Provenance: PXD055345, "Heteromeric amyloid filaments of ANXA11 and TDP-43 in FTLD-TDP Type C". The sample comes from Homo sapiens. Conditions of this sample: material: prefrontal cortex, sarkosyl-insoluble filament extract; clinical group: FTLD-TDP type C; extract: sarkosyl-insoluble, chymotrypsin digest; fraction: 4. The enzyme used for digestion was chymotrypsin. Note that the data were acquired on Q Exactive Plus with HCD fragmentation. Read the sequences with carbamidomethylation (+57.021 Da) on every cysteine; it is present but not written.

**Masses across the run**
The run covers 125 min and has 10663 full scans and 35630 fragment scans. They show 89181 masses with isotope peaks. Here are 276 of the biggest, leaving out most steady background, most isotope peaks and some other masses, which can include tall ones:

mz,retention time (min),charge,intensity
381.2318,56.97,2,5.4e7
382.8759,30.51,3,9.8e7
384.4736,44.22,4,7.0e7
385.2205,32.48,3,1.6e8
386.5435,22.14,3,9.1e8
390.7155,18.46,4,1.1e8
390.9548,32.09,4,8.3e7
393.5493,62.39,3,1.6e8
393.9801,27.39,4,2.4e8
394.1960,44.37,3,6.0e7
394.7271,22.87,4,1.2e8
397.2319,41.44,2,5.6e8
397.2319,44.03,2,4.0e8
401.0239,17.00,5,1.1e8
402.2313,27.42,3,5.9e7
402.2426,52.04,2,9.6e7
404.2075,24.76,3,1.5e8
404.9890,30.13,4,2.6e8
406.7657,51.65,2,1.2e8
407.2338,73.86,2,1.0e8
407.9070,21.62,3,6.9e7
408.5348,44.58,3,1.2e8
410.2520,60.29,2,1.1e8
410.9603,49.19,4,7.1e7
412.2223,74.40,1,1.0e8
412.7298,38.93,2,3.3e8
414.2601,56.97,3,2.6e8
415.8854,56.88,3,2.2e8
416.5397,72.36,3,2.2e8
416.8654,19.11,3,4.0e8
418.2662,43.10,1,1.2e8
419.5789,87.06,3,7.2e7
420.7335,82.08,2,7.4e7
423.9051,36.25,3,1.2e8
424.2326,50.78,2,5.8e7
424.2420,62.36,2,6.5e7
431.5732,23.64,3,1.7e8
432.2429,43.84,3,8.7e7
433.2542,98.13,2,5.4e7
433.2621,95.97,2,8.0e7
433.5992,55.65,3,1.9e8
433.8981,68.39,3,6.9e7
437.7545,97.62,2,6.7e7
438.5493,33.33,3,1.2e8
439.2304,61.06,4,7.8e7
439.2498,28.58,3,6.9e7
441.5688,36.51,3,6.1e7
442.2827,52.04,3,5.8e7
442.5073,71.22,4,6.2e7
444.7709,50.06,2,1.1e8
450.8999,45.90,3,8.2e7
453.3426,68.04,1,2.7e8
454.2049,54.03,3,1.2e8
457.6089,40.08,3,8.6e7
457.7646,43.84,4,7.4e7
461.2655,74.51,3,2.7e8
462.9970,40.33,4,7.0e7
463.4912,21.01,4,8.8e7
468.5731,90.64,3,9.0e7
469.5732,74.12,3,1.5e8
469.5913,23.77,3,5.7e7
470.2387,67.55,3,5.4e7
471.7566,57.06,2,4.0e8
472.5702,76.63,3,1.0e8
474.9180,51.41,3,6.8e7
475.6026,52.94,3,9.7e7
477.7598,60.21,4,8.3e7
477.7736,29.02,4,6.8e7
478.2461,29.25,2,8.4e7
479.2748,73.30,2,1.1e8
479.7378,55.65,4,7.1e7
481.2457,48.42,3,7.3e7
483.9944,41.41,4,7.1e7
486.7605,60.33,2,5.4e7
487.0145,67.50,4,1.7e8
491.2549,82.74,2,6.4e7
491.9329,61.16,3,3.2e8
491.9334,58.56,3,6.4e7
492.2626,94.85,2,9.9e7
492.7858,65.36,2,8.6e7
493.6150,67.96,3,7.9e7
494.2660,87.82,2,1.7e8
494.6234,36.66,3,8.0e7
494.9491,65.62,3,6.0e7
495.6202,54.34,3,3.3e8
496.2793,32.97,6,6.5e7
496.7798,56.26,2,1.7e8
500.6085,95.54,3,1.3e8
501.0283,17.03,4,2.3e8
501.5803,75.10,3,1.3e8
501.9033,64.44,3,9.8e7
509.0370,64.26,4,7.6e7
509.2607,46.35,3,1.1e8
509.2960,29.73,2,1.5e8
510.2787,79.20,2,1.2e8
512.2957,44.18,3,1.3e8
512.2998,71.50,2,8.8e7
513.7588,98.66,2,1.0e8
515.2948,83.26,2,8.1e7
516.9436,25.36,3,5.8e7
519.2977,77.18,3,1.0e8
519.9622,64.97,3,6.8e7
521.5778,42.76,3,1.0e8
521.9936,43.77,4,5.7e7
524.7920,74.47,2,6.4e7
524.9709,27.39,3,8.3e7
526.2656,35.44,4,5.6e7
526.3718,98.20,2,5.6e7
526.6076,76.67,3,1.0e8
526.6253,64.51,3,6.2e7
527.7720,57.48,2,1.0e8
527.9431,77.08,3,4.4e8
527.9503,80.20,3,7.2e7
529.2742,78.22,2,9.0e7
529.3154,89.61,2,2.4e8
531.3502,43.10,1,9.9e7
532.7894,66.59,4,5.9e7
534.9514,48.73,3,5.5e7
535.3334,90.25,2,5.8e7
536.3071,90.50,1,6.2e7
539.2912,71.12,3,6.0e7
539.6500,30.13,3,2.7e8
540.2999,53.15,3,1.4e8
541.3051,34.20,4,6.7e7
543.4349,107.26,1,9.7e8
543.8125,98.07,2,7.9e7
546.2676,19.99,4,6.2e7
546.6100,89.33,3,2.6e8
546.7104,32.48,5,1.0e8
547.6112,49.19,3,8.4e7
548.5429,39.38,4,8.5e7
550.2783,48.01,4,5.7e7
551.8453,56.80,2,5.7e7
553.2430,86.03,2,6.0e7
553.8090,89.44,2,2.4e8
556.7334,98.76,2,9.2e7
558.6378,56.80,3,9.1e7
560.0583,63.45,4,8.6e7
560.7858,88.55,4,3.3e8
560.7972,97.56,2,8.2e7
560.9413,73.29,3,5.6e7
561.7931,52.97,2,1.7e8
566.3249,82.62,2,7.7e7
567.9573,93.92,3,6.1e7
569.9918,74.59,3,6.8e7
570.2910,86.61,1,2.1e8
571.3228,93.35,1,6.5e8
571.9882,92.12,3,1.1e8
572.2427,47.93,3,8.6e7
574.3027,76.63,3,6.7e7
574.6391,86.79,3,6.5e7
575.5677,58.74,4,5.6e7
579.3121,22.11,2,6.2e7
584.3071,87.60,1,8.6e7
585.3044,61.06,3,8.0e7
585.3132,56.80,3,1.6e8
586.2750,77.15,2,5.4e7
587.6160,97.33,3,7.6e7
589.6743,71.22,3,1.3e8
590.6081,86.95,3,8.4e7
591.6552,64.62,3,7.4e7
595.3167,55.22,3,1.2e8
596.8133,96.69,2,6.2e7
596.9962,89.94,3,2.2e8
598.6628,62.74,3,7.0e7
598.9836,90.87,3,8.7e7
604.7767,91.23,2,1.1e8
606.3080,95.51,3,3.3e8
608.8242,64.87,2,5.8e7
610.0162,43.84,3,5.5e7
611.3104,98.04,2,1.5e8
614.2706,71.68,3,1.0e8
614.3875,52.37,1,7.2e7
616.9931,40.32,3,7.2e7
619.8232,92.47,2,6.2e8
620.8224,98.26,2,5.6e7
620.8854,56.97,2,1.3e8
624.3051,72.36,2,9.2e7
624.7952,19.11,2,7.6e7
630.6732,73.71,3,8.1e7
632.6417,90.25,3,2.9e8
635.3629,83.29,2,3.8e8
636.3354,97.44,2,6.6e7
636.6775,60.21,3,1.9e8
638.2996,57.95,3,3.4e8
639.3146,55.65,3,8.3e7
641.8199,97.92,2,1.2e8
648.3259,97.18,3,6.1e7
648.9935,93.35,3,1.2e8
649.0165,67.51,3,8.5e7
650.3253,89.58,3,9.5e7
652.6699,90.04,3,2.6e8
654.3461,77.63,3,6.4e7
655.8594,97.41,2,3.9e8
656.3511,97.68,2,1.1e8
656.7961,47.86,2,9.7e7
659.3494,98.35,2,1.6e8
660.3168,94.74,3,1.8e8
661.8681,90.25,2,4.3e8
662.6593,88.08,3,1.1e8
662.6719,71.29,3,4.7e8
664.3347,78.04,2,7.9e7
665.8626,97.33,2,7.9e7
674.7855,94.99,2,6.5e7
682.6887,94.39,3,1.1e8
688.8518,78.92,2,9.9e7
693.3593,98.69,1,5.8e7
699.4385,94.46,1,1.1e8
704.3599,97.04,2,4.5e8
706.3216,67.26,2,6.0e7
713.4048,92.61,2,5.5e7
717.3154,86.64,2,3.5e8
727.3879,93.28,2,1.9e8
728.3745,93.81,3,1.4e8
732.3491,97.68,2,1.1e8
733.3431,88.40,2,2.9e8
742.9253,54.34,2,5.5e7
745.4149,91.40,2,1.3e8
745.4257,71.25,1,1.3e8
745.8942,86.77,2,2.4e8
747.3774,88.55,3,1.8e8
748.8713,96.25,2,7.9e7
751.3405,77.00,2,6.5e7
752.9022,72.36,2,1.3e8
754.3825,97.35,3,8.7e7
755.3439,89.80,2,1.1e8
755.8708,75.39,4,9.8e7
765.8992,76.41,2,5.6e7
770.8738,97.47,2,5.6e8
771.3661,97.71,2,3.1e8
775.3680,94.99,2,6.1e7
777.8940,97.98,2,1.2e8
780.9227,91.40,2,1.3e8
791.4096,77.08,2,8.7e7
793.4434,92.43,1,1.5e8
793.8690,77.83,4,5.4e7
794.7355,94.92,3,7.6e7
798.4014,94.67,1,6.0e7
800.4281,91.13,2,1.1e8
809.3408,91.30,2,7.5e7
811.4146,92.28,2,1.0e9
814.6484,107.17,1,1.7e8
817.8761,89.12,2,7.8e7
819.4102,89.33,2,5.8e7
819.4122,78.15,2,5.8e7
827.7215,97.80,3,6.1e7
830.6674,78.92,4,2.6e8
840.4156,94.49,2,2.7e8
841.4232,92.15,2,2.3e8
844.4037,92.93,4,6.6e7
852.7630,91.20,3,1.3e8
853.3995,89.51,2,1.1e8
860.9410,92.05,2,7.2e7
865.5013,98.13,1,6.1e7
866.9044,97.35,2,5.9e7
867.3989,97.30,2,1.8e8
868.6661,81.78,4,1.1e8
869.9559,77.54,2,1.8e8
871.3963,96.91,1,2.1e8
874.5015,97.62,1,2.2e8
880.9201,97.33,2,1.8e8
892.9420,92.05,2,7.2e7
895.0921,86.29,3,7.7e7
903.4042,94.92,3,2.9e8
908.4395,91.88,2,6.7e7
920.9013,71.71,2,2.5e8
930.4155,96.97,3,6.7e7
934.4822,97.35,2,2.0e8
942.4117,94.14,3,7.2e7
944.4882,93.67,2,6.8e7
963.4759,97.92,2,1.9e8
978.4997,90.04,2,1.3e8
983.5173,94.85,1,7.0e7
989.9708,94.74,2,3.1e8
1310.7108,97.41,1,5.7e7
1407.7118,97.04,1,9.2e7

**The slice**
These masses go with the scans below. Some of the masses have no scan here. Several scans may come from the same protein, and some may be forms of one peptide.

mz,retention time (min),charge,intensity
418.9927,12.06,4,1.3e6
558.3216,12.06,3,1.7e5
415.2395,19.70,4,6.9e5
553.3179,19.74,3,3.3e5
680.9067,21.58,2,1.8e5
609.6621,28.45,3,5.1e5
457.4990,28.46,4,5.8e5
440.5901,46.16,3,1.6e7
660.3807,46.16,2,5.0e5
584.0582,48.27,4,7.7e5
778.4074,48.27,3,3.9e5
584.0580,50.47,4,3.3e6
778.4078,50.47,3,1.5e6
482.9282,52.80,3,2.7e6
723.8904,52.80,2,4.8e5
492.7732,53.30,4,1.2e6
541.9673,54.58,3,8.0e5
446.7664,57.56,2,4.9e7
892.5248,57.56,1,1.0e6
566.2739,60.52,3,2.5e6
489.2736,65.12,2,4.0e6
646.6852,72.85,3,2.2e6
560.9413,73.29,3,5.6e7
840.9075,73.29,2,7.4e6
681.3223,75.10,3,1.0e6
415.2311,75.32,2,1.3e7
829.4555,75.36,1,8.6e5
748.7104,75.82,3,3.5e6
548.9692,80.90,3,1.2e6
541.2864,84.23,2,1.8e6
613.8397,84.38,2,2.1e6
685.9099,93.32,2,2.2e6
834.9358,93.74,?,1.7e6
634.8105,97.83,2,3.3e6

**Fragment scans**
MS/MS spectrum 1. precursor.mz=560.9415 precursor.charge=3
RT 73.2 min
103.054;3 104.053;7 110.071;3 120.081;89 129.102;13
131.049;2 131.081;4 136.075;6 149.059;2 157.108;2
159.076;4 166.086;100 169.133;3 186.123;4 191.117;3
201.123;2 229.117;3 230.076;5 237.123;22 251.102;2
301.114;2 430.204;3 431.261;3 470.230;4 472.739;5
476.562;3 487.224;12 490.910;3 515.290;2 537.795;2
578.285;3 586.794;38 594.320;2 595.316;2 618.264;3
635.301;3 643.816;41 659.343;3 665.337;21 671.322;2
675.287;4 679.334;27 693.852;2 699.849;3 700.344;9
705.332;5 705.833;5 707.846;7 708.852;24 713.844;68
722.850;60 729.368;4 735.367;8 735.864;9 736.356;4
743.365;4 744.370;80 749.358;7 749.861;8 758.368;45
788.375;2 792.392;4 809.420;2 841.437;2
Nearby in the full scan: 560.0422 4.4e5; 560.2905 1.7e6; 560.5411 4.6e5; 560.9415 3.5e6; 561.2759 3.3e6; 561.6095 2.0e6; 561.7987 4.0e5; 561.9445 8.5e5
Proposed sequence: RSGEGMGIRLDNASAF (very high)
Ion assignments: imm. M = 104.053 | imm. F = 120.081 | int AS-28 = 131.081 | int AS = 159.076 | y1 = 166.086 | int LD-28 = 201.123 | int LD = 229.117 | int DN = 230.076 | y2 = 237.123 | int DNA = 301.114 | b4 = 430.204 | b9^2 = 472.739 | b5 = 487.224 | b11-17^2 = 578.285 | b11^2 = 586.794 | b6 = 618.264 | b12-17^2 = 635.301 | b12^2 = 643.816 | b7 = 675.287 | b13^2 = 679.334 | b14-18^2 = 713.844 | b14^2 = 722.850 | b15-18^2 = 749.358 | b15-17^2 = 749.861 | b15^2 = 758.368 | b8 = 788.375

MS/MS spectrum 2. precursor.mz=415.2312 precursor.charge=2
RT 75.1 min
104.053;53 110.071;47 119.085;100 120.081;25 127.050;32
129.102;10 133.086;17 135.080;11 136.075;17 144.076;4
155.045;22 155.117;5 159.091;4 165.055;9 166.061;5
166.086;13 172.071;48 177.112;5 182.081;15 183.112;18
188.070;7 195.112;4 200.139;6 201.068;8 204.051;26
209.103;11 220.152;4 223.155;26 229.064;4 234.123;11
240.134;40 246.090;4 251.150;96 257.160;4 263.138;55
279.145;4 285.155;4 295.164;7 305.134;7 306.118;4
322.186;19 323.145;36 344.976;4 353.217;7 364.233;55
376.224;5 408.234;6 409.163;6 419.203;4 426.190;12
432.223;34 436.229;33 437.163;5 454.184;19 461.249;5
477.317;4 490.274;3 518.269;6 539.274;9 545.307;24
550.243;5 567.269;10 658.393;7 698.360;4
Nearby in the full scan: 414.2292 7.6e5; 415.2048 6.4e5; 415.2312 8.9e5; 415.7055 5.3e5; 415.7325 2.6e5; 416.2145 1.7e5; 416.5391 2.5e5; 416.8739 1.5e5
Proposed sequence: GNILHLY (high)
Ion assignments: imm. H = 110.071 | imm. Y = 136.075 | a2 = 144.076 | b2-17 = 155.045 | b2 = 172.071 | y1 = 182.081 | a3 = 257.160 | b3 = 285.155 | y2 = 295.164 | int ILH = 364.233 | y3 = 432.223 | int ILHL = 477.317 | b5-17 = 518.269 | y4 = 545.307 | y5 = 658.393

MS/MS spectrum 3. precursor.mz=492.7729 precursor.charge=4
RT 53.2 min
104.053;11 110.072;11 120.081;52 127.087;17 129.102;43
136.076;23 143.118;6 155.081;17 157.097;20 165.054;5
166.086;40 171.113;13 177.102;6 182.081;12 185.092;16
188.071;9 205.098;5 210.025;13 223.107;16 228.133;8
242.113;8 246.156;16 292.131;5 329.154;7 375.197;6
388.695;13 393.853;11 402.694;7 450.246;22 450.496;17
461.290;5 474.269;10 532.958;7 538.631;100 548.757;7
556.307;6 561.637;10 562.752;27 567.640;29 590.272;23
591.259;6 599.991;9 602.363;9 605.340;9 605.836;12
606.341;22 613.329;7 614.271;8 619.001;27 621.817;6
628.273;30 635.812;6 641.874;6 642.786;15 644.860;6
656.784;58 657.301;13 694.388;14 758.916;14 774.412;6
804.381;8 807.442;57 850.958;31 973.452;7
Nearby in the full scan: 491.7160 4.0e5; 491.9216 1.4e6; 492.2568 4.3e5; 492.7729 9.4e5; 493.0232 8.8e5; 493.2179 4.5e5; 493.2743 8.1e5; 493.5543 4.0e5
Proposed sequence: IGPSPEVVRKMGDKVEAR (very high)
Ion assignments: imm. M = 104.053 | a2 = 143.118 | b2 = 171.113 | int GPS = 242.113 | y2 = 246.156 | y3 = 375.197 | y16^4 = 450.246 | y16^4 13C = 450.496 | y4 = 474.269 | y14^3 = 538.631 | y15^3 = 567.640 | y16^3 = 599.991 | y5 = 602.363 | y17^3 = 619.001 | y11^2 = 644.860 | y12^2 = 694.388 | y13^2 = 758.916 | y7 = 774.412 | y14^2 = 807.442 | y15^2 = 850.958

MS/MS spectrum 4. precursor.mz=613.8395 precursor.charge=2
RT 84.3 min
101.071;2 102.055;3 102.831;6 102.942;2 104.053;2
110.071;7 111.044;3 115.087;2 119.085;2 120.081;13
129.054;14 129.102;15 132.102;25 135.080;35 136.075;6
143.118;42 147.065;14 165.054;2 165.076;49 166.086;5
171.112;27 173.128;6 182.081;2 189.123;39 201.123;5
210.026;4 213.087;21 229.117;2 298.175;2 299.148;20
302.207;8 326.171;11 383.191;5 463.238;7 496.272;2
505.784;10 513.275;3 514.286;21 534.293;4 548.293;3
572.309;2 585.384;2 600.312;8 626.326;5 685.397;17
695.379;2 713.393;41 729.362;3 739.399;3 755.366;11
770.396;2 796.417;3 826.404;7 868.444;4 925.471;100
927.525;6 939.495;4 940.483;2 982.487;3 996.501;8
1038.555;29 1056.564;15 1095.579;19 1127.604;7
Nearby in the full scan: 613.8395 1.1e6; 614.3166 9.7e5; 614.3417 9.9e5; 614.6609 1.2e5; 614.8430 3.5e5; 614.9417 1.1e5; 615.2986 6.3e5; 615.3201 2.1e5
Proposed sequence: VAEGRSLPDLGL (very high)
Ion assignments: imm. E = 102.055 | y1 = 132.102 | a2 = 143.118 | b2 = 171.112 | int SL-28 = 173.128 | y2 = 189.123 | int SL = 201.123 | int PD = 213.087 | int DL = 229.117 | int SLP = 298.175 | y3 = 302.207 | int LPD = 326.171 | int PDLG = 383.191 | b9^2 = 463.238 | y5-18 = 496.272 | b5 = 513.275 | y5 = 514.286 | b11^2 = 548.293 | b6 = 600.312 | a7 = 685.397 | b7-18 = 695.379 | b7 = 713.393 | b9 = 925.471 | y9 = 927.525 | b10 = 1038.555 | y10 = 1056.564 | b11 = 1095.579 | y11 = 1127.604

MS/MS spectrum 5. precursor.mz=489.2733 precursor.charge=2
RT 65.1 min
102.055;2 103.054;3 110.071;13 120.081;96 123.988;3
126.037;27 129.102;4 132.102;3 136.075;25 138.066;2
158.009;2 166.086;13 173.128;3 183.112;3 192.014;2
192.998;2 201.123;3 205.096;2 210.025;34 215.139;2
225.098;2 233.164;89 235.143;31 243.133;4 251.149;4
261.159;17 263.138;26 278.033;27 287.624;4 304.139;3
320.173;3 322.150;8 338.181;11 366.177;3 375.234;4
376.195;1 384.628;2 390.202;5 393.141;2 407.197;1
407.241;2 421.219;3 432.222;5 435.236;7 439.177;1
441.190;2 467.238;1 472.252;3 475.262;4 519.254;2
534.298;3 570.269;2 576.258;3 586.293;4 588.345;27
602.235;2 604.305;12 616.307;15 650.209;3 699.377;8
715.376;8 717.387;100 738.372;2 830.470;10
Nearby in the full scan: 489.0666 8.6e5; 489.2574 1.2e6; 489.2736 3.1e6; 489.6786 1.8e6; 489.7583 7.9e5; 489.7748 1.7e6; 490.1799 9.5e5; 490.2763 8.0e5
Proposed sequence: FIEVNSRL (very high)
Ion assignments: imm. E = 102.055 | imm. F = 120.081 | y1 = 132.102 | int IE-28 = 215.139 | a2 = 233.164 | int IE = 243.133 | b2 = 261.159 | y3 = 375.234 | b3 = 390.202 | y4-17 = 472.252 | y5 = 588.345 | y6-18 = 699.377 | y6 = 717.387 | y7 = 830.470

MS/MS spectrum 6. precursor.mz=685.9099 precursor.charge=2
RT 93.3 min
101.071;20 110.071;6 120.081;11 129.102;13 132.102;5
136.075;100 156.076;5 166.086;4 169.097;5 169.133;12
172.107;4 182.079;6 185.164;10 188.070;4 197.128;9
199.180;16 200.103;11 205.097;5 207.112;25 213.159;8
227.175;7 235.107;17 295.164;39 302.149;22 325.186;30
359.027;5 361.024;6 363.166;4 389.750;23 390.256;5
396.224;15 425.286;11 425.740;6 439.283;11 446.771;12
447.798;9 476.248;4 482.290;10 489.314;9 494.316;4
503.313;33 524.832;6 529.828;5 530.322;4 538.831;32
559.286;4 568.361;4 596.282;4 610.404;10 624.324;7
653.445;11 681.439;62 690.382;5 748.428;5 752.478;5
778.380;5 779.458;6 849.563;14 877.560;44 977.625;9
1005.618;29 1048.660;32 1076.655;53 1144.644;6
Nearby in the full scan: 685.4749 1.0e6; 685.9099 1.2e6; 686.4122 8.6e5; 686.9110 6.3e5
Proposed sequence: LIGRGLAPVQAYL (very high)
Ion assignments: imm. Q = 101.071 | y1 = 132.102 | imm. Y = 136.075 | int AP = 169.097 | int PV-28 = 169.133 | int QA-28 = 172.107 | int PV = 197.128 | a2 = 199.180 | int QA = 200.103 | int AY-28 = 207.112 | b2 = 227.175 | int AY = 235.107 | y2 = 295.164 | int PVQ = 325.186 | int QAY = 363.166 | b8^2 = 389.750 | int APVQ = 396.224 | b9^2 = 439.283 | y4-18 = 476.248 | b10^2 = 503.313 | b11-18^2 = 529.828 | b11-17^2 = 530.322 | b11^2 = 538.831 | int PVQAY = 559.286 | b6 = 610.404 | a7 = 653.445 | b7 = 681.439 | y6 = 690.382 | a9 = 849.563 | b9 = 877.560 | a10 = 977.625 | b10 = 1005.618 | a11 = 1048.660 | b11 = 1076.655 | y11 = 1144.644

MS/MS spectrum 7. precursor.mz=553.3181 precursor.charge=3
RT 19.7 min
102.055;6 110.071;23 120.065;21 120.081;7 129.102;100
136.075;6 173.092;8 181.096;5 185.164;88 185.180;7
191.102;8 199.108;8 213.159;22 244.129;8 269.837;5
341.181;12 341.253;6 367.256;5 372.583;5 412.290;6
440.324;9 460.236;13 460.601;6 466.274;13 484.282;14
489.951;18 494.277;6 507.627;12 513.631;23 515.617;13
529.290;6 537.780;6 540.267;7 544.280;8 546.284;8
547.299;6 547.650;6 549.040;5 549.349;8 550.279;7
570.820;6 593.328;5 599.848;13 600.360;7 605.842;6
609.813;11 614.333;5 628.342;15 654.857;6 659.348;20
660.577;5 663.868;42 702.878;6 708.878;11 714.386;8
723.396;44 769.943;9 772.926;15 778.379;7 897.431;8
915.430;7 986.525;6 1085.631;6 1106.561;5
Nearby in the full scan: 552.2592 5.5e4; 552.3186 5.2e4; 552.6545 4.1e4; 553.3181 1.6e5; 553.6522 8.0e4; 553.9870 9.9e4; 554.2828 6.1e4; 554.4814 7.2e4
Proposed sequence: LVKVIAHGKDHPTAAT (very high)
Ion assignments: y1-18 = 102.055 | imm. H = 110.071 | y1 = 120.065 | y2-18 = 173.092 | int PT-18 = 181.096 | a2 = 185.164 | y2 = 191.102 | int PT = 199.108 | b2 = 213.159 | y3-18 = 244.129 | int PTAA = 341.181 | b3 = 341.253 | int KVIA = 412.290 | b4 = 440.324 | y5 = 460.236 | b11^2 = 599.848 | y12^2 = 609.813 | y13^2 = 659.348 | y14-18^2 = 714.386 | y14^2 = 723.396 | b15^2 = 769.943 | y15^2 = 772.926 | y9 = 897.431

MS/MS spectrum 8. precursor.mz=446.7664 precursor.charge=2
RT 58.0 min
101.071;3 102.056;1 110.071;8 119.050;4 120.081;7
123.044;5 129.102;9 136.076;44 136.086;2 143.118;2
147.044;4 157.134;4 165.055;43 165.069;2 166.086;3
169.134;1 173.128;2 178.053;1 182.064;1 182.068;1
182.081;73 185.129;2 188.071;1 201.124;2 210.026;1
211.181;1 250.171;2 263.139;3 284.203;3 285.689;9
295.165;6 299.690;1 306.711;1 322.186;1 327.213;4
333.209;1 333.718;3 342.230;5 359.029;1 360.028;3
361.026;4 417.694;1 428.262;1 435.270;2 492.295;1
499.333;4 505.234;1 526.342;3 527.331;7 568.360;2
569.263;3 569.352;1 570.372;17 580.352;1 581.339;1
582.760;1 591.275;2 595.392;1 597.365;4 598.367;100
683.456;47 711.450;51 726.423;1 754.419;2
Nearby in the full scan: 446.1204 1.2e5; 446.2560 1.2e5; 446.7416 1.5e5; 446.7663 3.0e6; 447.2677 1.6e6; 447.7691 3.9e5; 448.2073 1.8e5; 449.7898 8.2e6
Proposed sequence: GIRTVAIY (high)
Ion assignments: imm. Y = 136.076 | a2 = 143.118 | int AI-28 = 157.134 | int TV-28 = 173.128 | y1 = 182.081 | int AI = 185.129 | int TV = 201.124 | y2 = 295.165 | b6^2 = 299.690 | b3 = 327.213 | b4 = 428.262 | a5 = 499.333 | b5 = 527.331 | a6 = 570.372 | b6-18 = 580.352 | b6-17 = 581.339 | b6 = 598.367 | a7 = 683.456 | b7 = 711.450

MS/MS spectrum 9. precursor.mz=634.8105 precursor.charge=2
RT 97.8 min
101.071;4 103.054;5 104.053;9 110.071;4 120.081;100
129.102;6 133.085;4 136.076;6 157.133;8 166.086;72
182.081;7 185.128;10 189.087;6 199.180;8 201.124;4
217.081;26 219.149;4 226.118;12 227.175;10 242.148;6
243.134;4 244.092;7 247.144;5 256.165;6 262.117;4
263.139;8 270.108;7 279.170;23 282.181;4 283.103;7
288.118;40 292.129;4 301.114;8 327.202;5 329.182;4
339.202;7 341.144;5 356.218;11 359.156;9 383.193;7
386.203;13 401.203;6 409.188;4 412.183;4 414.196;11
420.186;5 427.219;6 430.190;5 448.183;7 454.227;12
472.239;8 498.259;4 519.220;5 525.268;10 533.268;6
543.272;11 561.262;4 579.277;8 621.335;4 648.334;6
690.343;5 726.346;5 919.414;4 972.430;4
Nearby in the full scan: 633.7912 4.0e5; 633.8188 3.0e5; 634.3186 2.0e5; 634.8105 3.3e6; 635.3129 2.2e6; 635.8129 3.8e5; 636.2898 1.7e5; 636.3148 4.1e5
Proposed sequence: SEALAAFGN[+0.9840]GALF (high)
Ion assignments: imm. F = 120.081 | int AL-28 = 157.133 | y1 = 166.086 | int AL = 185.128 | a2 = 189.087 | b2 = 217.081 | int GAL = 242.148 | int N[+0.9840]GA = 244.092 | int ALA = 256.165 | b3-18 = 270.108 | y2 = 279.170 | b3 = 288.118 | int GN[+0.9840]GA = 301.114 | int ALAA = 327.202 | b4-18 = 383.193 | b4 = 401.203 | b5-18 = 454.227 | b5 = 472.239 | b6-18 = 525.268 | b6 = 543.272 | y6 = 579.277 | b7 = 690.343 | y7 = 726.346 | b10 = 919.414

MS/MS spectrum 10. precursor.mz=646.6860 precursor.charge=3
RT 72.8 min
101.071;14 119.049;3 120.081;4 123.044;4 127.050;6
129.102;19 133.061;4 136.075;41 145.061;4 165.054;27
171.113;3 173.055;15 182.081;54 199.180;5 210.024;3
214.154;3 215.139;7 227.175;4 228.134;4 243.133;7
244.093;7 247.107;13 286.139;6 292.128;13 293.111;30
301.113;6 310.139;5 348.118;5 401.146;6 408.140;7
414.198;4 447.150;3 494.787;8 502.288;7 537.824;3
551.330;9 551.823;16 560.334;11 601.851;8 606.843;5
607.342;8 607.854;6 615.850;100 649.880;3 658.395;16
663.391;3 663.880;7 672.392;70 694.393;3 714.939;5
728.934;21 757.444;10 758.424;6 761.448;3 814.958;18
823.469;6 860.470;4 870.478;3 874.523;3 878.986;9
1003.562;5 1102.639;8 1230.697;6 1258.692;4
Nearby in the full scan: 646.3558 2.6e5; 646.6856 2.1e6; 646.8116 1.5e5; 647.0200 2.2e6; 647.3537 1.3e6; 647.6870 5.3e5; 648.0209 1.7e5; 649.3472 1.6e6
Proposed sequence: IEKPRHIEVQILGDQY (very high)
Ion assignments: imm. Q = 101.071 | imm. Y = 136.075 | int GD-28 = 145.061 | int LG = 171.113 | int GD = 173.055 | y1 = 182.081 | int IL-28 = 199.180 | a2 = 215.139 | int IL = 227.175 | int VQ = 228.134 | b2 = 243.133 | int DQ = 244.093 | int LGD = 286.139 | y2-18 = 292.128 | y2-17 = 293.111 | int GDQ = 301.113 | y2 = 310.139 | y3-17 = 408.140 | int LGDQ = 414.198 | b8^2 = 502.288 | b9^2 = 551.823 | b10-18^2 = 606.843 | b10-17^2 = 607.342 | b10^2 = 615.850 | b11-18^2 = 663.391 | b11-17^2 = 663.880 | b11^2 = 672.392 | b12^2 = 728.934 | b13^2 = 757.444 | b6 = 761.448 | b14^2 = 814.958 | b15-17^2 = 870.478 | b7 = 874.523 | b15^2 = 878.986 | b8 = 1003.562 | b9 = 1102.639 | b10 = 1230.697

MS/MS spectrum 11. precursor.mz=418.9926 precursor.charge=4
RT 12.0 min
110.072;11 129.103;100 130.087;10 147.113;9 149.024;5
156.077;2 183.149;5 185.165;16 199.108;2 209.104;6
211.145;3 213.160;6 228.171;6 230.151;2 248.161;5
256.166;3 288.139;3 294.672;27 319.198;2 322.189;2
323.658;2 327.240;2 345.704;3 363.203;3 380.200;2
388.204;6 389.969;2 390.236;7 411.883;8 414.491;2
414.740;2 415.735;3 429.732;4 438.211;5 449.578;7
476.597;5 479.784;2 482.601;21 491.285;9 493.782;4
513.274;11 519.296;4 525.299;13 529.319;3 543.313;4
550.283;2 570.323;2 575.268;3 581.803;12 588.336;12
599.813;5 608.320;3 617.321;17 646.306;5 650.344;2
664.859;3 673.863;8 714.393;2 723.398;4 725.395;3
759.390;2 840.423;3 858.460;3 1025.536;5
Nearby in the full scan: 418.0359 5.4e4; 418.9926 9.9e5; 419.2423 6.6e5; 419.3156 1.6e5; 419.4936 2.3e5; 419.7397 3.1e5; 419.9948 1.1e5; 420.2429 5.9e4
Proposed sequence: VKVIAHGKDHPTAATK (very high)
Ion assignments: imm. H = 110.072 | y1-18 = 129.103 | y1-17 = 130.087 | y1 = 147.113 | int VI-28 = 185.165 | int PT = 199.108 | int AH = 209.104 | b2-17 = 211.145 | int VI = 213.160 | b2 = 228.171 | y2-18 = 230.151 | y2 = 248.161 | y6^2 = 294.672 | y3 = 319.198 | int IAH = 322.189 | b3 = 327.240 | y7^2 = 363.203 | y11^3 = 388.204 | y4 = 390.236 | y12^3 = 411.883 | prec-18^4 = 414.491 | prec-17^4 = 414.740 | int HGKD = 438.211 | y13^3 = 449.578 | y14^3 = 482.601 | y5 = 491.285 | y10^2 = 513.274 | y15^3 = 525.299 | b10^2 = 543.313 | y6-18 = 570.323 | y11^2 = 581.803 | y6 = 588.336 | y12-18^2 = 608.320 | y12^2 = 617.321 | y13-18^2 = 664.859 | y13^2 = 673.863 | y14-18^2 = 714.393 | y14^2 = 723.398 | y7 = 725.395 | y8 = 840.423 | y10 = 1025.536

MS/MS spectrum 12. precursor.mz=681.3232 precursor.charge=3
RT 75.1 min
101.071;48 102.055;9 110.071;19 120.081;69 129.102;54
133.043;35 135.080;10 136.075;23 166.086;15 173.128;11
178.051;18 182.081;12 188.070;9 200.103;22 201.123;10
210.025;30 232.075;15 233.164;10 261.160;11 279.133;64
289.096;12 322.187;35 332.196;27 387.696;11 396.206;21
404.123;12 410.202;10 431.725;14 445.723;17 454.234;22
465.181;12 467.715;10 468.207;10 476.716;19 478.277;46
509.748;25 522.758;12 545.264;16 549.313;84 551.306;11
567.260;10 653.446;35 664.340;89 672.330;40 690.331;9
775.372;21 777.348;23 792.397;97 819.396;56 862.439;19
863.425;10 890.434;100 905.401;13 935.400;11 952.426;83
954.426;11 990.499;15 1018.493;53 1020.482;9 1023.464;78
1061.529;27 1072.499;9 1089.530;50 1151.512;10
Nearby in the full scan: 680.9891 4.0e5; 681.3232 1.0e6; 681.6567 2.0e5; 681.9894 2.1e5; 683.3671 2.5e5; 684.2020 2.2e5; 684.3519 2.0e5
Proposed sequence: LSERADFAQACQDAGVRF isolated at M+1 (very high)
Ion assignments: imm. Q = 101.071 | imm. E = 102.055 | imm. F = 120.081 | imm. C(cam) = 133.043 | y1 = 166.086 | a2 = 173.128 | int AQ = 200.103 | b2 = 201.123 | int AC = 232.075 | int CQ = 289.096 | y2 = 322.187 | y7-18^2 = 387.696 | int CQD = 404.123 | b7^2 = 410.202 | b8^2 = 445.723 | y8-18^2 = 467.715 | y8-17^2 = 468.207 | y8^2 = 476.716 | y4 = 478.277 | b9^2 = 509.748 | b10^2 = 545.264 | y5 = 549.313 | y10-18^2 = 567.260 | y6 = 664.340 | b6 = 672.330 | y7-17 = 775.372 | y7 = 792.397 | b7 = 819.396 | a8 = 862.439 | b8 = 890.434 | y8-17 = 935.400 | y8 = 952.426 | a9 = 990.499 | b9 = 1018.493 | y9 = 1023.464 | a10 = 1061.529 | b10-17 = 1072.499 | b10 = 1089.530 | y10 = 1151.512

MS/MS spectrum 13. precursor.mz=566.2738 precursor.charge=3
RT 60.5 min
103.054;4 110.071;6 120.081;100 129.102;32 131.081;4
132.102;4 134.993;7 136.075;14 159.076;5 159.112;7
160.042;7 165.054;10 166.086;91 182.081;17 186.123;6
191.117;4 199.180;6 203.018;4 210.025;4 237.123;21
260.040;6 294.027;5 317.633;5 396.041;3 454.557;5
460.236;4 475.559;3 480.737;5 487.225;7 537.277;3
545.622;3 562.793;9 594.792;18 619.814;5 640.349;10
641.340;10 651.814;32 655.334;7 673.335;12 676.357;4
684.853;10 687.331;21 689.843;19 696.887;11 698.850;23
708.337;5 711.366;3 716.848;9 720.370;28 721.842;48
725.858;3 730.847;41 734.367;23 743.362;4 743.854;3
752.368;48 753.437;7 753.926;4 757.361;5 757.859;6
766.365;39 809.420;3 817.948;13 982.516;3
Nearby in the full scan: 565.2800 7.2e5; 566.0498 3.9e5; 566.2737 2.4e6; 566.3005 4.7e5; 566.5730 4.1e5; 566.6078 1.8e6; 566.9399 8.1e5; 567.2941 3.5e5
Compared with scan 1, this peptide measures about 16.00 Da heavier. Shared peaks include scan 1's b5, y1 and y2. Moved by the same mass, divided by the ion's charge: that scan's b9^2 to 480.737, b11^2 to 594.792, b12^2 to 651.814, b13^2 to 687.331, b14^2 to 730.847.
Proposed sequence: RSGEGM[+15.9949]GIRLDNASAF (very high)
Ion assignments: imm. F = 120.081 | int AS-28 = 131.081 | int AS = 159.076 | y1 = 166.086 | y2 = 237.123 | b6^2 = 317.633 | b9^2 = 480.737 | b5 = 487.225 | b10^2 = 537.277 | b11^2 = 594.792 | b12^2 = 651.814 | b13^2 = 687.331 | b14-18^2 = 721.842 | b14^2 = 730.847 | b15-18^2 = 757.361 | b15-17^2 = 757.859 | b15^2 = 766.365

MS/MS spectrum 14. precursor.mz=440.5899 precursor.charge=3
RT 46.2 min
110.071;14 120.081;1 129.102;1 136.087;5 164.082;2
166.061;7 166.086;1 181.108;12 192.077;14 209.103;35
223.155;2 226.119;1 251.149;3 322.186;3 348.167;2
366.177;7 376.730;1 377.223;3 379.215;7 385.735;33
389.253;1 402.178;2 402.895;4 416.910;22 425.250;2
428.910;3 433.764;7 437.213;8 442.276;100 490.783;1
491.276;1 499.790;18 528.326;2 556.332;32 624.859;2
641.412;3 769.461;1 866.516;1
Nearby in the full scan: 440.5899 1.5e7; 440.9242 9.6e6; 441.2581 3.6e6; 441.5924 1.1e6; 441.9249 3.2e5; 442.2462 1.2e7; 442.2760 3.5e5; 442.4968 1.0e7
Proposed sequence: AHLDPQLRTRL (very high)
Ion assignments: imm. H = 110.071 | a2 = 181.108 | b2 = 209.103 | int HL-28 = 223.155 | int PQ = 226.119 | int HL = 251.149 | b3 = 322.186 | int HLD = 366.177 | y3 = 389.253 | y10^3 = 416.910 | y7-17^2 = 433.764 | b4 = 437.213 | y7^2 = 442.276 | y8-18^2 = 490.783 | y8-17^2 = 491.276 | y8^2 = 499.790 | y4-17 = 528.326 | y9^2 = 556.332 | y10^2 = 624.859 | y5-17 = 641.412 | y6-17 = 769.461 | y7-17 = 866.516

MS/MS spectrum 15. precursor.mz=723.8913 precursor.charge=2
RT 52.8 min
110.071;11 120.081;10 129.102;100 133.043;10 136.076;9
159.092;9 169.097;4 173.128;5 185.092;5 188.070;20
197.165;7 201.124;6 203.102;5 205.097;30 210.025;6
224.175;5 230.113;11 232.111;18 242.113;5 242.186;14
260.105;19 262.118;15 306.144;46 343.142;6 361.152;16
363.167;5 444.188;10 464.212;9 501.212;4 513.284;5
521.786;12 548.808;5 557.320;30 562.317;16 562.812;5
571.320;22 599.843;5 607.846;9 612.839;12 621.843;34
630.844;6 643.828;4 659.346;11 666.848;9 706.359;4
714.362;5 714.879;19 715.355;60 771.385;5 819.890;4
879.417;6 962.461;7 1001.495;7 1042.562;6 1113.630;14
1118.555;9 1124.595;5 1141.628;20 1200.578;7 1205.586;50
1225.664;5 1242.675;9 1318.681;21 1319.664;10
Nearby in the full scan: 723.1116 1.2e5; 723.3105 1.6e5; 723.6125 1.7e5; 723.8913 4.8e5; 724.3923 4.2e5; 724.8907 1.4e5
Proposed sequence: KLSGVERANSVTW (very high)
Ion assignments: imm. W = 159.092 | int LS-28 = 173.128 | int LS = 201.124 | y1 = 205.097 | b2-18 = 224.175 | b2 = 242.186 | y2 = 306.144 | b10^2 = 521.786 | b11-18^2 = 562.317 | b11-17^2 = 562.812 | b11^2 = 571.320 | b12-18^2 = 612.839 | b12^2 = 621.843 | prec-18^2 = 714.879 | y8 = 962.461 | b10 = 1042.562 | a11 = 1113.630 | y10 = 1118.555 | b11-17 = 1124.595 | b11 = 1141.628 | y11 = 1205.586 | b12-17 = 1225.664 | b12 = 1242.675 | y12 = 1318.681

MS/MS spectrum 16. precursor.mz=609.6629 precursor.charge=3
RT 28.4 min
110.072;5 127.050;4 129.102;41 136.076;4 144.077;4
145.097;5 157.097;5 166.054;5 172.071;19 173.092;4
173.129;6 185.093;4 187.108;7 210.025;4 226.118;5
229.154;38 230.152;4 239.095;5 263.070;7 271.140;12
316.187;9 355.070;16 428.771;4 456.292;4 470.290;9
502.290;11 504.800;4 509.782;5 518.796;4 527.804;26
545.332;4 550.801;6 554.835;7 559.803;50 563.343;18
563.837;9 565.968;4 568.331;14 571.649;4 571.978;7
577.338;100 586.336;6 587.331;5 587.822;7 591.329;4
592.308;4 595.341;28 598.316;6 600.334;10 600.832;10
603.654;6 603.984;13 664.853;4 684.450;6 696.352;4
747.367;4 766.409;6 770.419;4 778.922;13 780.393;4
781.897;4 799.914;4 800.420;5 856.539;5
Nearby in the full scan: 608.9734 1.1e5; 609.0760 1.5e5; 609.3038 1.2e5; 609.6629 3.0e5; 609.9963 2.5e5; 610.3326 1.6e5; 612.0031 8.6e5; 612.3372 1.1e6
Proposed sequence: NGVDNNKNKGQLTKSPL (high)
Ion assignments: a2 = 144.077 | b2 = 172.071 | y2 = 229.154 | b3 = 271.140 | y3 = 316.187 | y5 = 545.332 | y16^3 = 571.649 | prec-18^3 = 603.654 | prec-17^3 = 603.984 | y14^2 = 778.922 | b15^2 = 799.914 | b15^2 13C = 800.420

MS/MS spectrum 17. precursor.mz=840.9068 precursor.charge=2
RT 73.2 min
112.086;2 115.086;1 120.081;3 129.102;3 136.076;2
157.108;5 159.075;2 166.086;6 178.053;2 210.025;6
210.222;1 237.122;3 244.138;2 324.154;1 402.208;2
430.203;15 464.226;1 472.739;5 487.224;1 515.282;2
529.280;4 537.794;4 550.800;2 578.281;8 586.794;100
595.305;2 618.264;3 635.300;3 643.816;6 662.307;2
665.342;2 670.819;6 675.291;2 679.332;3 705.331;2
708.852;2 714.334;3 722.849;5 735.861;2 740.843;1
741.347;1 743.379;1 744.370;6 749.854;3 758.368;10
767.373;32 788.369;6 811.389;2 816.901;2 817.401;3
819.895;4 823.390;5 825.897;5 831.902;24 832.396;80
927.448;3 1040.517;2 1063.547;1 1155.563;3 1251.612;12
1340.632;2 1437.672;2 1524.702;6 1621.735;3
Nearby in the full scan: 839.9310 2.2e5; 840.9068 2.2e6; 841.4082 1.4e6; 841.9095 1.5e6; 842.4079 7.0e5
The same neutral mass as scan 1, in a different charge state and at about the same time. Shared peaks include that scan's b9^2, b11^2, b12^2, b13^2, b14^2, b15^2, y1 and y2.
Proposed sequence: RSGEGMGIRLDNASAF (very high)
Ion assignments: imm. R-17 = 112.086 | imm. F = 120.081 | int AS = 159.075 | y1 = 166.086 | y2 = 237.122 | b2 = 244.138 | y3 = 324.154 | a4 = 402.208 | b4 = 430.203 | b9-17^2 = 464.226 | b9^2 = 472.739 | b5 = 487.224 | b10^2 = 529.280 | b11-17^2 = 578.281 | b11^2 = 586.794 | b6 = 618.264 | b12-17^2 = 635.300 | b12^2 = 643.816 | b13-17^2 = 670.819 | b7 = 675.291 | b13^2 = 679.332 | b14-17^2 = 714.334 | b14^2 = 722.849 | b15-17^2 = 749.854 | b15^2 = 758.368 | b8 = 788.369 | prec-18^2 = 831.902 | prec-17^2 = 832.396 | b9-17 = 927.448 | b10-17 = 1040.517 | y10 = 1063.547 | b11-17 = 1155.563 | y12 = 1251.612 | b13-17 = 1340.632 | y14 = 1437.672 | y15 = 1524.702

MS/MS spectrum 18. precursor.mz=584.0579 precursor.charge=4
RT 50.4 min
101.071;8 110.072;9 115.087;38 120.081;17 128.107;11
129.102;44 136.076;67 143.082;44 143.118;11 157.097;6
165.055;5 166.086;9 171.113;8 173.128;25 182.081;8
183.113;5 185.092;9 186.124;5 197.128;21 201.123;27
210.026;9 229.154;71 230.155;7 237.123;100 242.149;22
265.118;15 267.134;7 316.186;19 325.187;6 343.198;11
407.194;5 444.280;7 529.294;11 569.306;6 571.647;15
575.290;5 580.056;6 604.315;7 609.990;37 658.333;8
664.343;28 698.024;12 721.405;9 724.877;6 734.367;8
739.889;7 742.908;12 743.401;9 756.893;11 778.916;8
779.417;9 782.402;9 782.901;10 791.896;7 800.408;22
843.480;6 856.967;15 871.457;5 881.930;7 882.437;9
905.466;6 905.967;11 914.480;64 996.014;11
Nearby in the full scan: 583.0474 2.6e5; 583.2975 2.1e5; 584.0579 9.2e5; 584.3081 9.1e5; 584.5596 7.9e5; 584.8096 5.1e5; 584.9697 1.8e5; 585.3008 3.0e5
Relative to scan 16, this peptide measures about 506.24 Da heavier. The peaks in common include scan 16's y2, y3, y14^2 and y16^3.
Proposed sequence: AAVTYN[+0.9840]GVDNNKNKGQLTKSPL (high)
Ion assignments: imm. Q = 101.071 | a2 = 115.087 | int GV-28 = 129.102 | imm. Y = 136.076 | b2 = 143.082 | int AV-28 = 143.118 | int GV = 157.097 | int AV = 171.113 | int VT-28 = 173.128 | int VT-18 = 183.113 | int SP = 185.092 | int KG = 186.124 | int VT = 201.123 | y2 = 229.154 | y2 13C = 230.155 | int TY-28 = 237.123 | b3 = 242.149 | int TY = 265.118 | y3 = 316.186 | b4-18 = 325.187 | b4 = 343.198 | y4 = 444.280 | y16^3 = 571.647 | y17^3 = 609.990 | y18^3 = 664.343 | y19^3 = 698.024 | y13^2 = 721.405 | y14^2 = 778.916 | y14^2 13C = 779.417 | y16^2 = 856.967 | y17-18^2 = 905.466 | y17-17^2 = 905.967 | y17^2 = 914.480 | y18^2 = 996.014

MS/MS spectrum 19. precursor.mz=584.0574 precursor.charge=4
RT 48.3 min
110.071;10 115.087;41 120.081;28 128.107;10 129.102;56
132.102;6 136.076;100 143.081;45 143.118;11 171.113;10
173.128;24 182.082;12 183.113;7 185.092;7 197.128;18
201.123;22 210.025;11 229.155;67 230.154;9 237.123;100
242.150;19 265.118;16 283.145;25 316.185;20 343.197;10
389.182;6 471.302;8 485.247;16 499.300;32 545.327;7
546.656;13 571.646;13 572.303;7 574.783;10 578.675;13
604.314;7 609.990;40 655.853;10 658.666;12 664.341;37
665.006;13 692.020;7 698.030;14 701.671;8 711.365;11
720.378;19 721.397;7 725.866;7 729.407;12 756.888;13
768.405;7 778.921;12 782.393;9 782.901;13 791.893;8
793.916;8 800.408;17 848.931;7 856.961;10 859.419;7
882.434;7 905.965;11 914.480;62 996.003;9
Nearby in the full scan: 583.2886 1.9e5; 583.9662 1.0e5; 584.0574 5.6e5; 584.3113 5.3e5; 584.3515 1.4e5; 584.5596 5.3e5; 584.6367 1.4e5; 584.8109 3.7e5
The same precursor as scan 18, but 2 min earlier. The peaks in common include scan 18's y14^2, y16^2, y16^3, y17^2, y17^3, y18^2, y18^3 and y19^3.
Proposed sequence: AAVTYN[+0.9840]GVDNNKNKGQLTKSPL (high)
Ion assignments: a2 = 115.087 | y1 = 132.102 | imm. Y = 136.076 | b2 = 143.081 | int AV-28 = 143.118 | int AV = 171.113 | int VT-28 = 173.128 | int VT-18 = 183.113 | int SP = 185.092 | int VT = 201.123 | y2 = 229.155 | int TY-28 = 237.123 | b3 = 242.150 | int TY = 265.118 | y3 = 316.185 | b4 = 343.197 | y5 = 545.327 | y16^3 = 571.646 | y17^3 = 609.990 | y18^3 = 664.341 | y19^3 = 698.030 | y14^2 = 778.921 | y16^2 = 856.961 | y17-17^2 = 905.965 | y17^2 = 914.480 | y18^2 = 996.003

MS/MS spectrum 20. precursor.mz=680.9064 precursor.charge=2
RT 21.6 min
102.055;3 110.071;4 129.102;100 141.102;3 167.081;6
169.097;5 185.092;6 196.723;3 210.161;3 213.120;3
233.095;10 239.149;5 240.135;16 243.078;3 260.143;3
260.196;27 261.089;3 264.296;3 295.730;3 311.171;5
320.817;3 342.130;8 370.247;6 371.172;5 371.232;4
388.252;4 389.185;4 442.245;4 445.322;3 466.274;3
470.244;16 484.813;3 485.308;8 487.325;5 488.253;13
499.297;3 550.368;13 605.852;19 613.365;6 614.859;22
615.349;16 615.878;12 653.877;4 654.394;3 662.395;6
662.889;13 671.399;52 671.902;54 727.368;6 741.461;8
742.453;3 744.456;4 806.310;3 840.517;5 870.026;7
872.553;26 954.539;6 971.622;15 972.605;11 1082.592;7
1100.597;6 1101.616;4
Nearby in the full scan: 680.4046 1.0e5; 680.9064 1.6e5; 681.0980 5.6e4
Proposed sequence: EMKVKEKVQKL isolated at M+1 (very high)
Ion assignments: a1 = 102.055 | a2 = 233.095 | b2-18 = 243.078 | int MK = 260.143 | y2 = 260.196 | b2 = 261.089 | y3-18 = 370.247 | b3-18 = 371.172 | y3-17 = 371.232 | y3 = 388.252 | b3 = 389.185 | b4-18 = 470.244 | int KVKE = 485.308 | y4 = 487.325 | b4 = 488.253 | y9^2 = 550.368 | b10-18^2 = 605.852 | b10^2 = 614.859 | y10^2 = 615.878 | prec-18^2 = 671.399 | prec-17^2 = 671.902 | b6-18 = 727.368 | y6 = 744.456 | y7 = 872.553 | b8-18 = 954.539 | y8 = 971.622 | b9-18 = 1082.592 | b9 = 1100.597

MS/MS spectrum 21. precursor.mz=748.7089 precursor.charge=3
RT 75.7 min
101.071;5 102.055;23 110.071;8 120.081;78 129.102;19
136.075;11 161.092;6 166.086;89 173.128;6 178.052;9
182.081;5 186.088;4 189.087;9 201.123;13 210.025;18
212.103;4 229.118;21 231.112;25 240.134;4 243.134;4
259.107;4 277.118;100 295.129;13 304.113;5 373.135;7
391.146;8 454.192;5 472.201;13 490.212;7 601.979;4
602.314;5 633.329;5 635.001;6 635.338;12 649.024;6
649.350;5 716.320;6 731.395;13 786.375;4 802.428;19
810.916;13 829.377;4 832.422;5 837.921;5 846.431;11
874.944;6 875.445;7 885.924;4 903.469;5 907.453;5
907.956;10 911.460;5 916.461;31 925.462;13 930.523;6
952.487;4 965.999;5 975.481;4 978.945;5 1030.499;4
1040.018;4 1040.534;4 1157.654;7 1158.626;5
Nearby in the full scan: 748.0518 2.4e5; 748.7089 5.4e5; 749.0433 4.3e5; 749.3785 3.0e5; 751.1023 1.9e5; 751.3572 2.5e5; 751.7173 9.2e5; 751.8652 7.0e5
Proposed sequence: TSDSVKLAKQVGYENAGTVEF isolated at M+1 (very high)
Ion assignments: imm. Q = 101.071 | imm. E = 102.055 | imm. F = 120.081 | imm. Y = 136.075 | a2 = 161.092 | y1 = 166.086 | int TV-28 = 173.128 | int NA = 186.088 | b2 = 189.087 | int TV = 201.123 | int VE = 229.118 | y2-18 = 277.118 | y2 = 295.129 | b3 = 304.113 | b4-18 = 373.135 | b4 = 391.146 | b5-18 = 472.201 | b5 = 490.212 | b7 = 731.395 | b8 = 802.428 | b15^2 = 810.916 | b16-17^2 = 837.921 | b16^2 = 846.431 | b17^2 = 874.944 | b17^2 13C = 875.445 | b18-18^2 = 916.461 | b18^2 = 925.462 | b9 = 930.523 | b19-18^2 = 965.999 | b11 = 1157.654

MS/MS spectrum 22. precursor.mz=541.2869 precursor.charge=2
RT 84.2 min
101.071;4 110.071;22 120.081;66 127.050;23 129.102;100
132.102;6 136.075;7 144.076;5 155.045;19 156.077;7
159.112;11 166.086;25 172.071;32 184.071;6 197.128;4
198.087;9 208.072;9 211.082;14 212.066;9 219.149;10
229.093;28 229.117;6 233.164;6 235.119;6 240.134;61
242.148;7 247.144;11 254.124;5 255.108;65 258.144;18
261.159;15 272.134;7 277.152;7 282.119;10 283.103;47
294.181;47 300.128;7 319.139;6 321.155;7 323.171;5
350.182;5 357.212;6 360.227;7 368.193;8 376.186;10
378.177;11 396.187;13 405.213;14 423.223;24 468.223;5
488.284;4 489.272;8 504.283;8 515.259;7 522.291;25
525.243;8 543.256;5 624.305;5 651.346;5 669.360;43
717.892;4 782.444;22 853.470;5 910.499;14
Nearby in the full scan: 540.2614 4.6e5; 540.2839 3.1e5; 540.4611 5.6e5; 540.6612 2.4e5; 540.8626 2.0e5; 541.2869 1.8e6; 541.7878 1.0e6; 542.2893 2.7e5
Proposed sequence: GNGALFVEKF (very high)
Ion assignments: imm. F = 120.081 | a2 = 144.076 | b2-17 = 155.045 | y1 = 166.086 | b2 = 172.071 | b3-18 = 211.082 | b3-17 = 212.066 | int FV-28 = 219.149 | b3 = 229.093 | int VE = 229.117 | int LF-28 = 233.164 | int EK-18 = 240.134 | int GAL = 242.148 | int FV = 247.144 | int EK = 258.144 | int LF = 261.159 | a4 = 272.134 | y2-17 = 277.152 | b4-18 = 282.119 | b4-17 = 283.103 | y2 = 294.181 | b4 = 300.128 | int VEK = 357.212 | int LFV = 360.227 | int FVE = 376.186 | b5-17 = 396.187 | y3-18 = 405.213 | y3 = 423.223 | int LFVE = 489.272 | y4-18 = 504.283 | y4 = 522.291 | b6-17 = 543.256 | y5-18 = 651.346 | y5 = 669.360 | y6 = 782.444 | y8 = 910.499

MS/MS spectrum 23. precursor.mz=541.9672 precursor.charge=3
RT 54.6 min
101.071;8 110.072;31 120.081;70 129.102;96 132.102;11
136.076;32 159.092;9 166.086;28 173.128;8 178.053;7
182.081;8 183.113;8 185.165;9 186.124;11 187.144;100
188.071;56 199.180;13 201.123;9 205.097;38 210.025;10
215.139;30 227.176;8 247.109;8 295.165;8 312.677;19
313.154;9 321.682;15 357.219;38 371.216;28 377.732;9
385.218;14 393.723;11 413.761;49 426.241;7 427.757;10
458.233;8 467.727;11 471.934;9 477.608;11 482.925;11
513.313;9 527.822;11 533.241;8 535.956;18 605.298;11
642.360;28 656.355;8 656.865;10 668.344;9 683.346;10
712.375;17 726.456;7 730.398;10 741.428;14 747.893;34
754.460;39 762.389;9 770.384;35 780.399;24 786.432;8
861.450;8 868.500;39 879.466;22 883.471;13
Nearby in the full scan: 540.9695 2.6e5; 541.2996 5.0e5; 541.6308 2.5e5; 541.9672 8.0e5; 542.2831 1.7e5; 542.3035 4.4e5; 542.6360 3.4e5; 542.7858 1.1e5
Proposed sequence: RVEKEVISGKGQFF (very high)
Ion assignments: imm. Q = 101.071 | b2-17^2 = 120.081 | y1 = 166.086 | b5-18^2 = 312.677 | y2 = 313.154 | b5^2 = 321.682 | a3 = 357.219 | b6^2 = 371.216 | b3 = 385.218 | b7^2 = 427.757 | b4 = 513.313 | prec-18^3 = 535.956 | b5 = 642.360 | y6 = 683.346 | b6 = 741.428 | y7 = 770.384 | y8 = 883.471

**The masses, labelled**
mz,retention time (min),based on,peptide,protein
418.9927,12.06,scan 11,VKVIAHGKDHPTAATK,PC
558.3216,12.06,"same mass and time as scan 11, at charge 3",VKVIAHGKDHPTAATK,PC
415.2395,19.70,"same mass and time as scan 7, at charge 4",LVKVIAHGKDHPTAAT,PC
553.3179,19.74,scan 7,LVKVIAHGKDHPTAAT,PC
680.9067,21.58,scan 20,EMKVKEKVQKL isolated at M+1,SEPTIN7
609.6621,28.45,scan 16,NGVDNNKNKGQLTKSPL,SEPTIN7
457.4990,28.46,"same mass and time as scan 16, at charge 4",NGVDNNKNKGQLTKSPL,SEPTIN7
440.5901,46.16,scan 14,AHLDPQLRTRL,PC
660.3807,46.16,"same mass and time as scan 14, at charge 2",AHLDPQLRTRL,PC
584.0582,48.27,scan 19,AAVTYN[+0.9840]GVDNNKNKGQLTKSPL,SEPTIN7
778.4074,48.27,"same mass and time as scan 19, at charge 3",AAVTYN[+0.9840]GVDNNKNKGQLTKSPL,SEPTIN7
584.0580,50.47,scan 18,AAVTYN[+0.9840]GVDNNKNKGQLTKSPL,SEPTIN7
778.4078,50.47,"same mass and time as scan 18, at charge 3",AAVTYN[+0.9840]GVDNNKNKGQLTKSPL,SEPTIN7
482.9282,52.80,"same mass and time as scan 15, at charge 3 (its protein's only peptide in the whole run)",KLSGVERANSVTW,GAD2 (rests on one peptide)
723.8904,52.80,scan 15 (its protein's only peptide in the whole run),KLSGVERANSVTW,GAD2 (rests on one peptide)
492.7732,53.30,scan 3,IGPSPEVVRKMGDKVEAR,PC
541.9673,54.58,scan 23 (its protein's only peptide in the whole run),RVEKEVISGKGQFF,FRA10AC1 (rests on one peptide)
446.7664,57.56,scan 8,GIRTVAIY,PC
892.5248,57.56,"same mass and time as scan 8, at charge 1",GIRTVAIY,PC
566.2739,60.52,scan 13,RSGEGM[+15.9949]GIRLDNASAF,PC
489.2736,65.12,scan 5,FIEVNSRL,PC
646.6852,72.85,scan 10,IEKPRHIEVQILGDQY,PC
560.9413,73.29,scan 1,RSGEGMGIRLDNASAF,PC
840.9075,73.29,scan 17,RSGEGMGIRLDNASAF,PC
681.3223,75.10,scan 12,LSERADFAQACQDAGVRF isolated at M+1,PC
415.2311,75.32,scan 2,GNILHLY,PC
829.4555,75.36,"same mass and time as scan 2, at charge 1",GNILHLY,PC
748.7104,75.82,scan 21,TSDSVKLAKQVGYENAGTVEF isolated at M+1,PC
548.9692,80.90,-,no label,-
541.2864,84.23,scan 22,GNGALFVEKF,PC
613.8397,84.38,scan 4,VAEGRSLPDLGL,PC
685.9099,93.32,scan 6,LIGRGLAPVQAYL,PC
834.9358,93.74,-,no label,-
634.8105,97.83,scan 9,SEALAAFGN[+0.9840]GALF,PC

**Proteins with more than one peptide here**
- Scans 1, 2, 3, 4, 5, 6, 7, 8, 9, 10, 11, 12, 13, 14, 17, 21 and 22: 15 peptides of Pyruvate carboxylase, mitochondrial (PC, P11498). These scans cover residues 60-67, 85-97, 121-156, 222-261, 281-312, 322-329, 351-362, 398-413 and 426-442 of its 1178 residues.
- Scans 16, 18, 19 and 20: 3 peptides of Septin-7 (SEPTIN7, Q16181). These scans cover residues 315-336 and 362-372 of its 437 residues.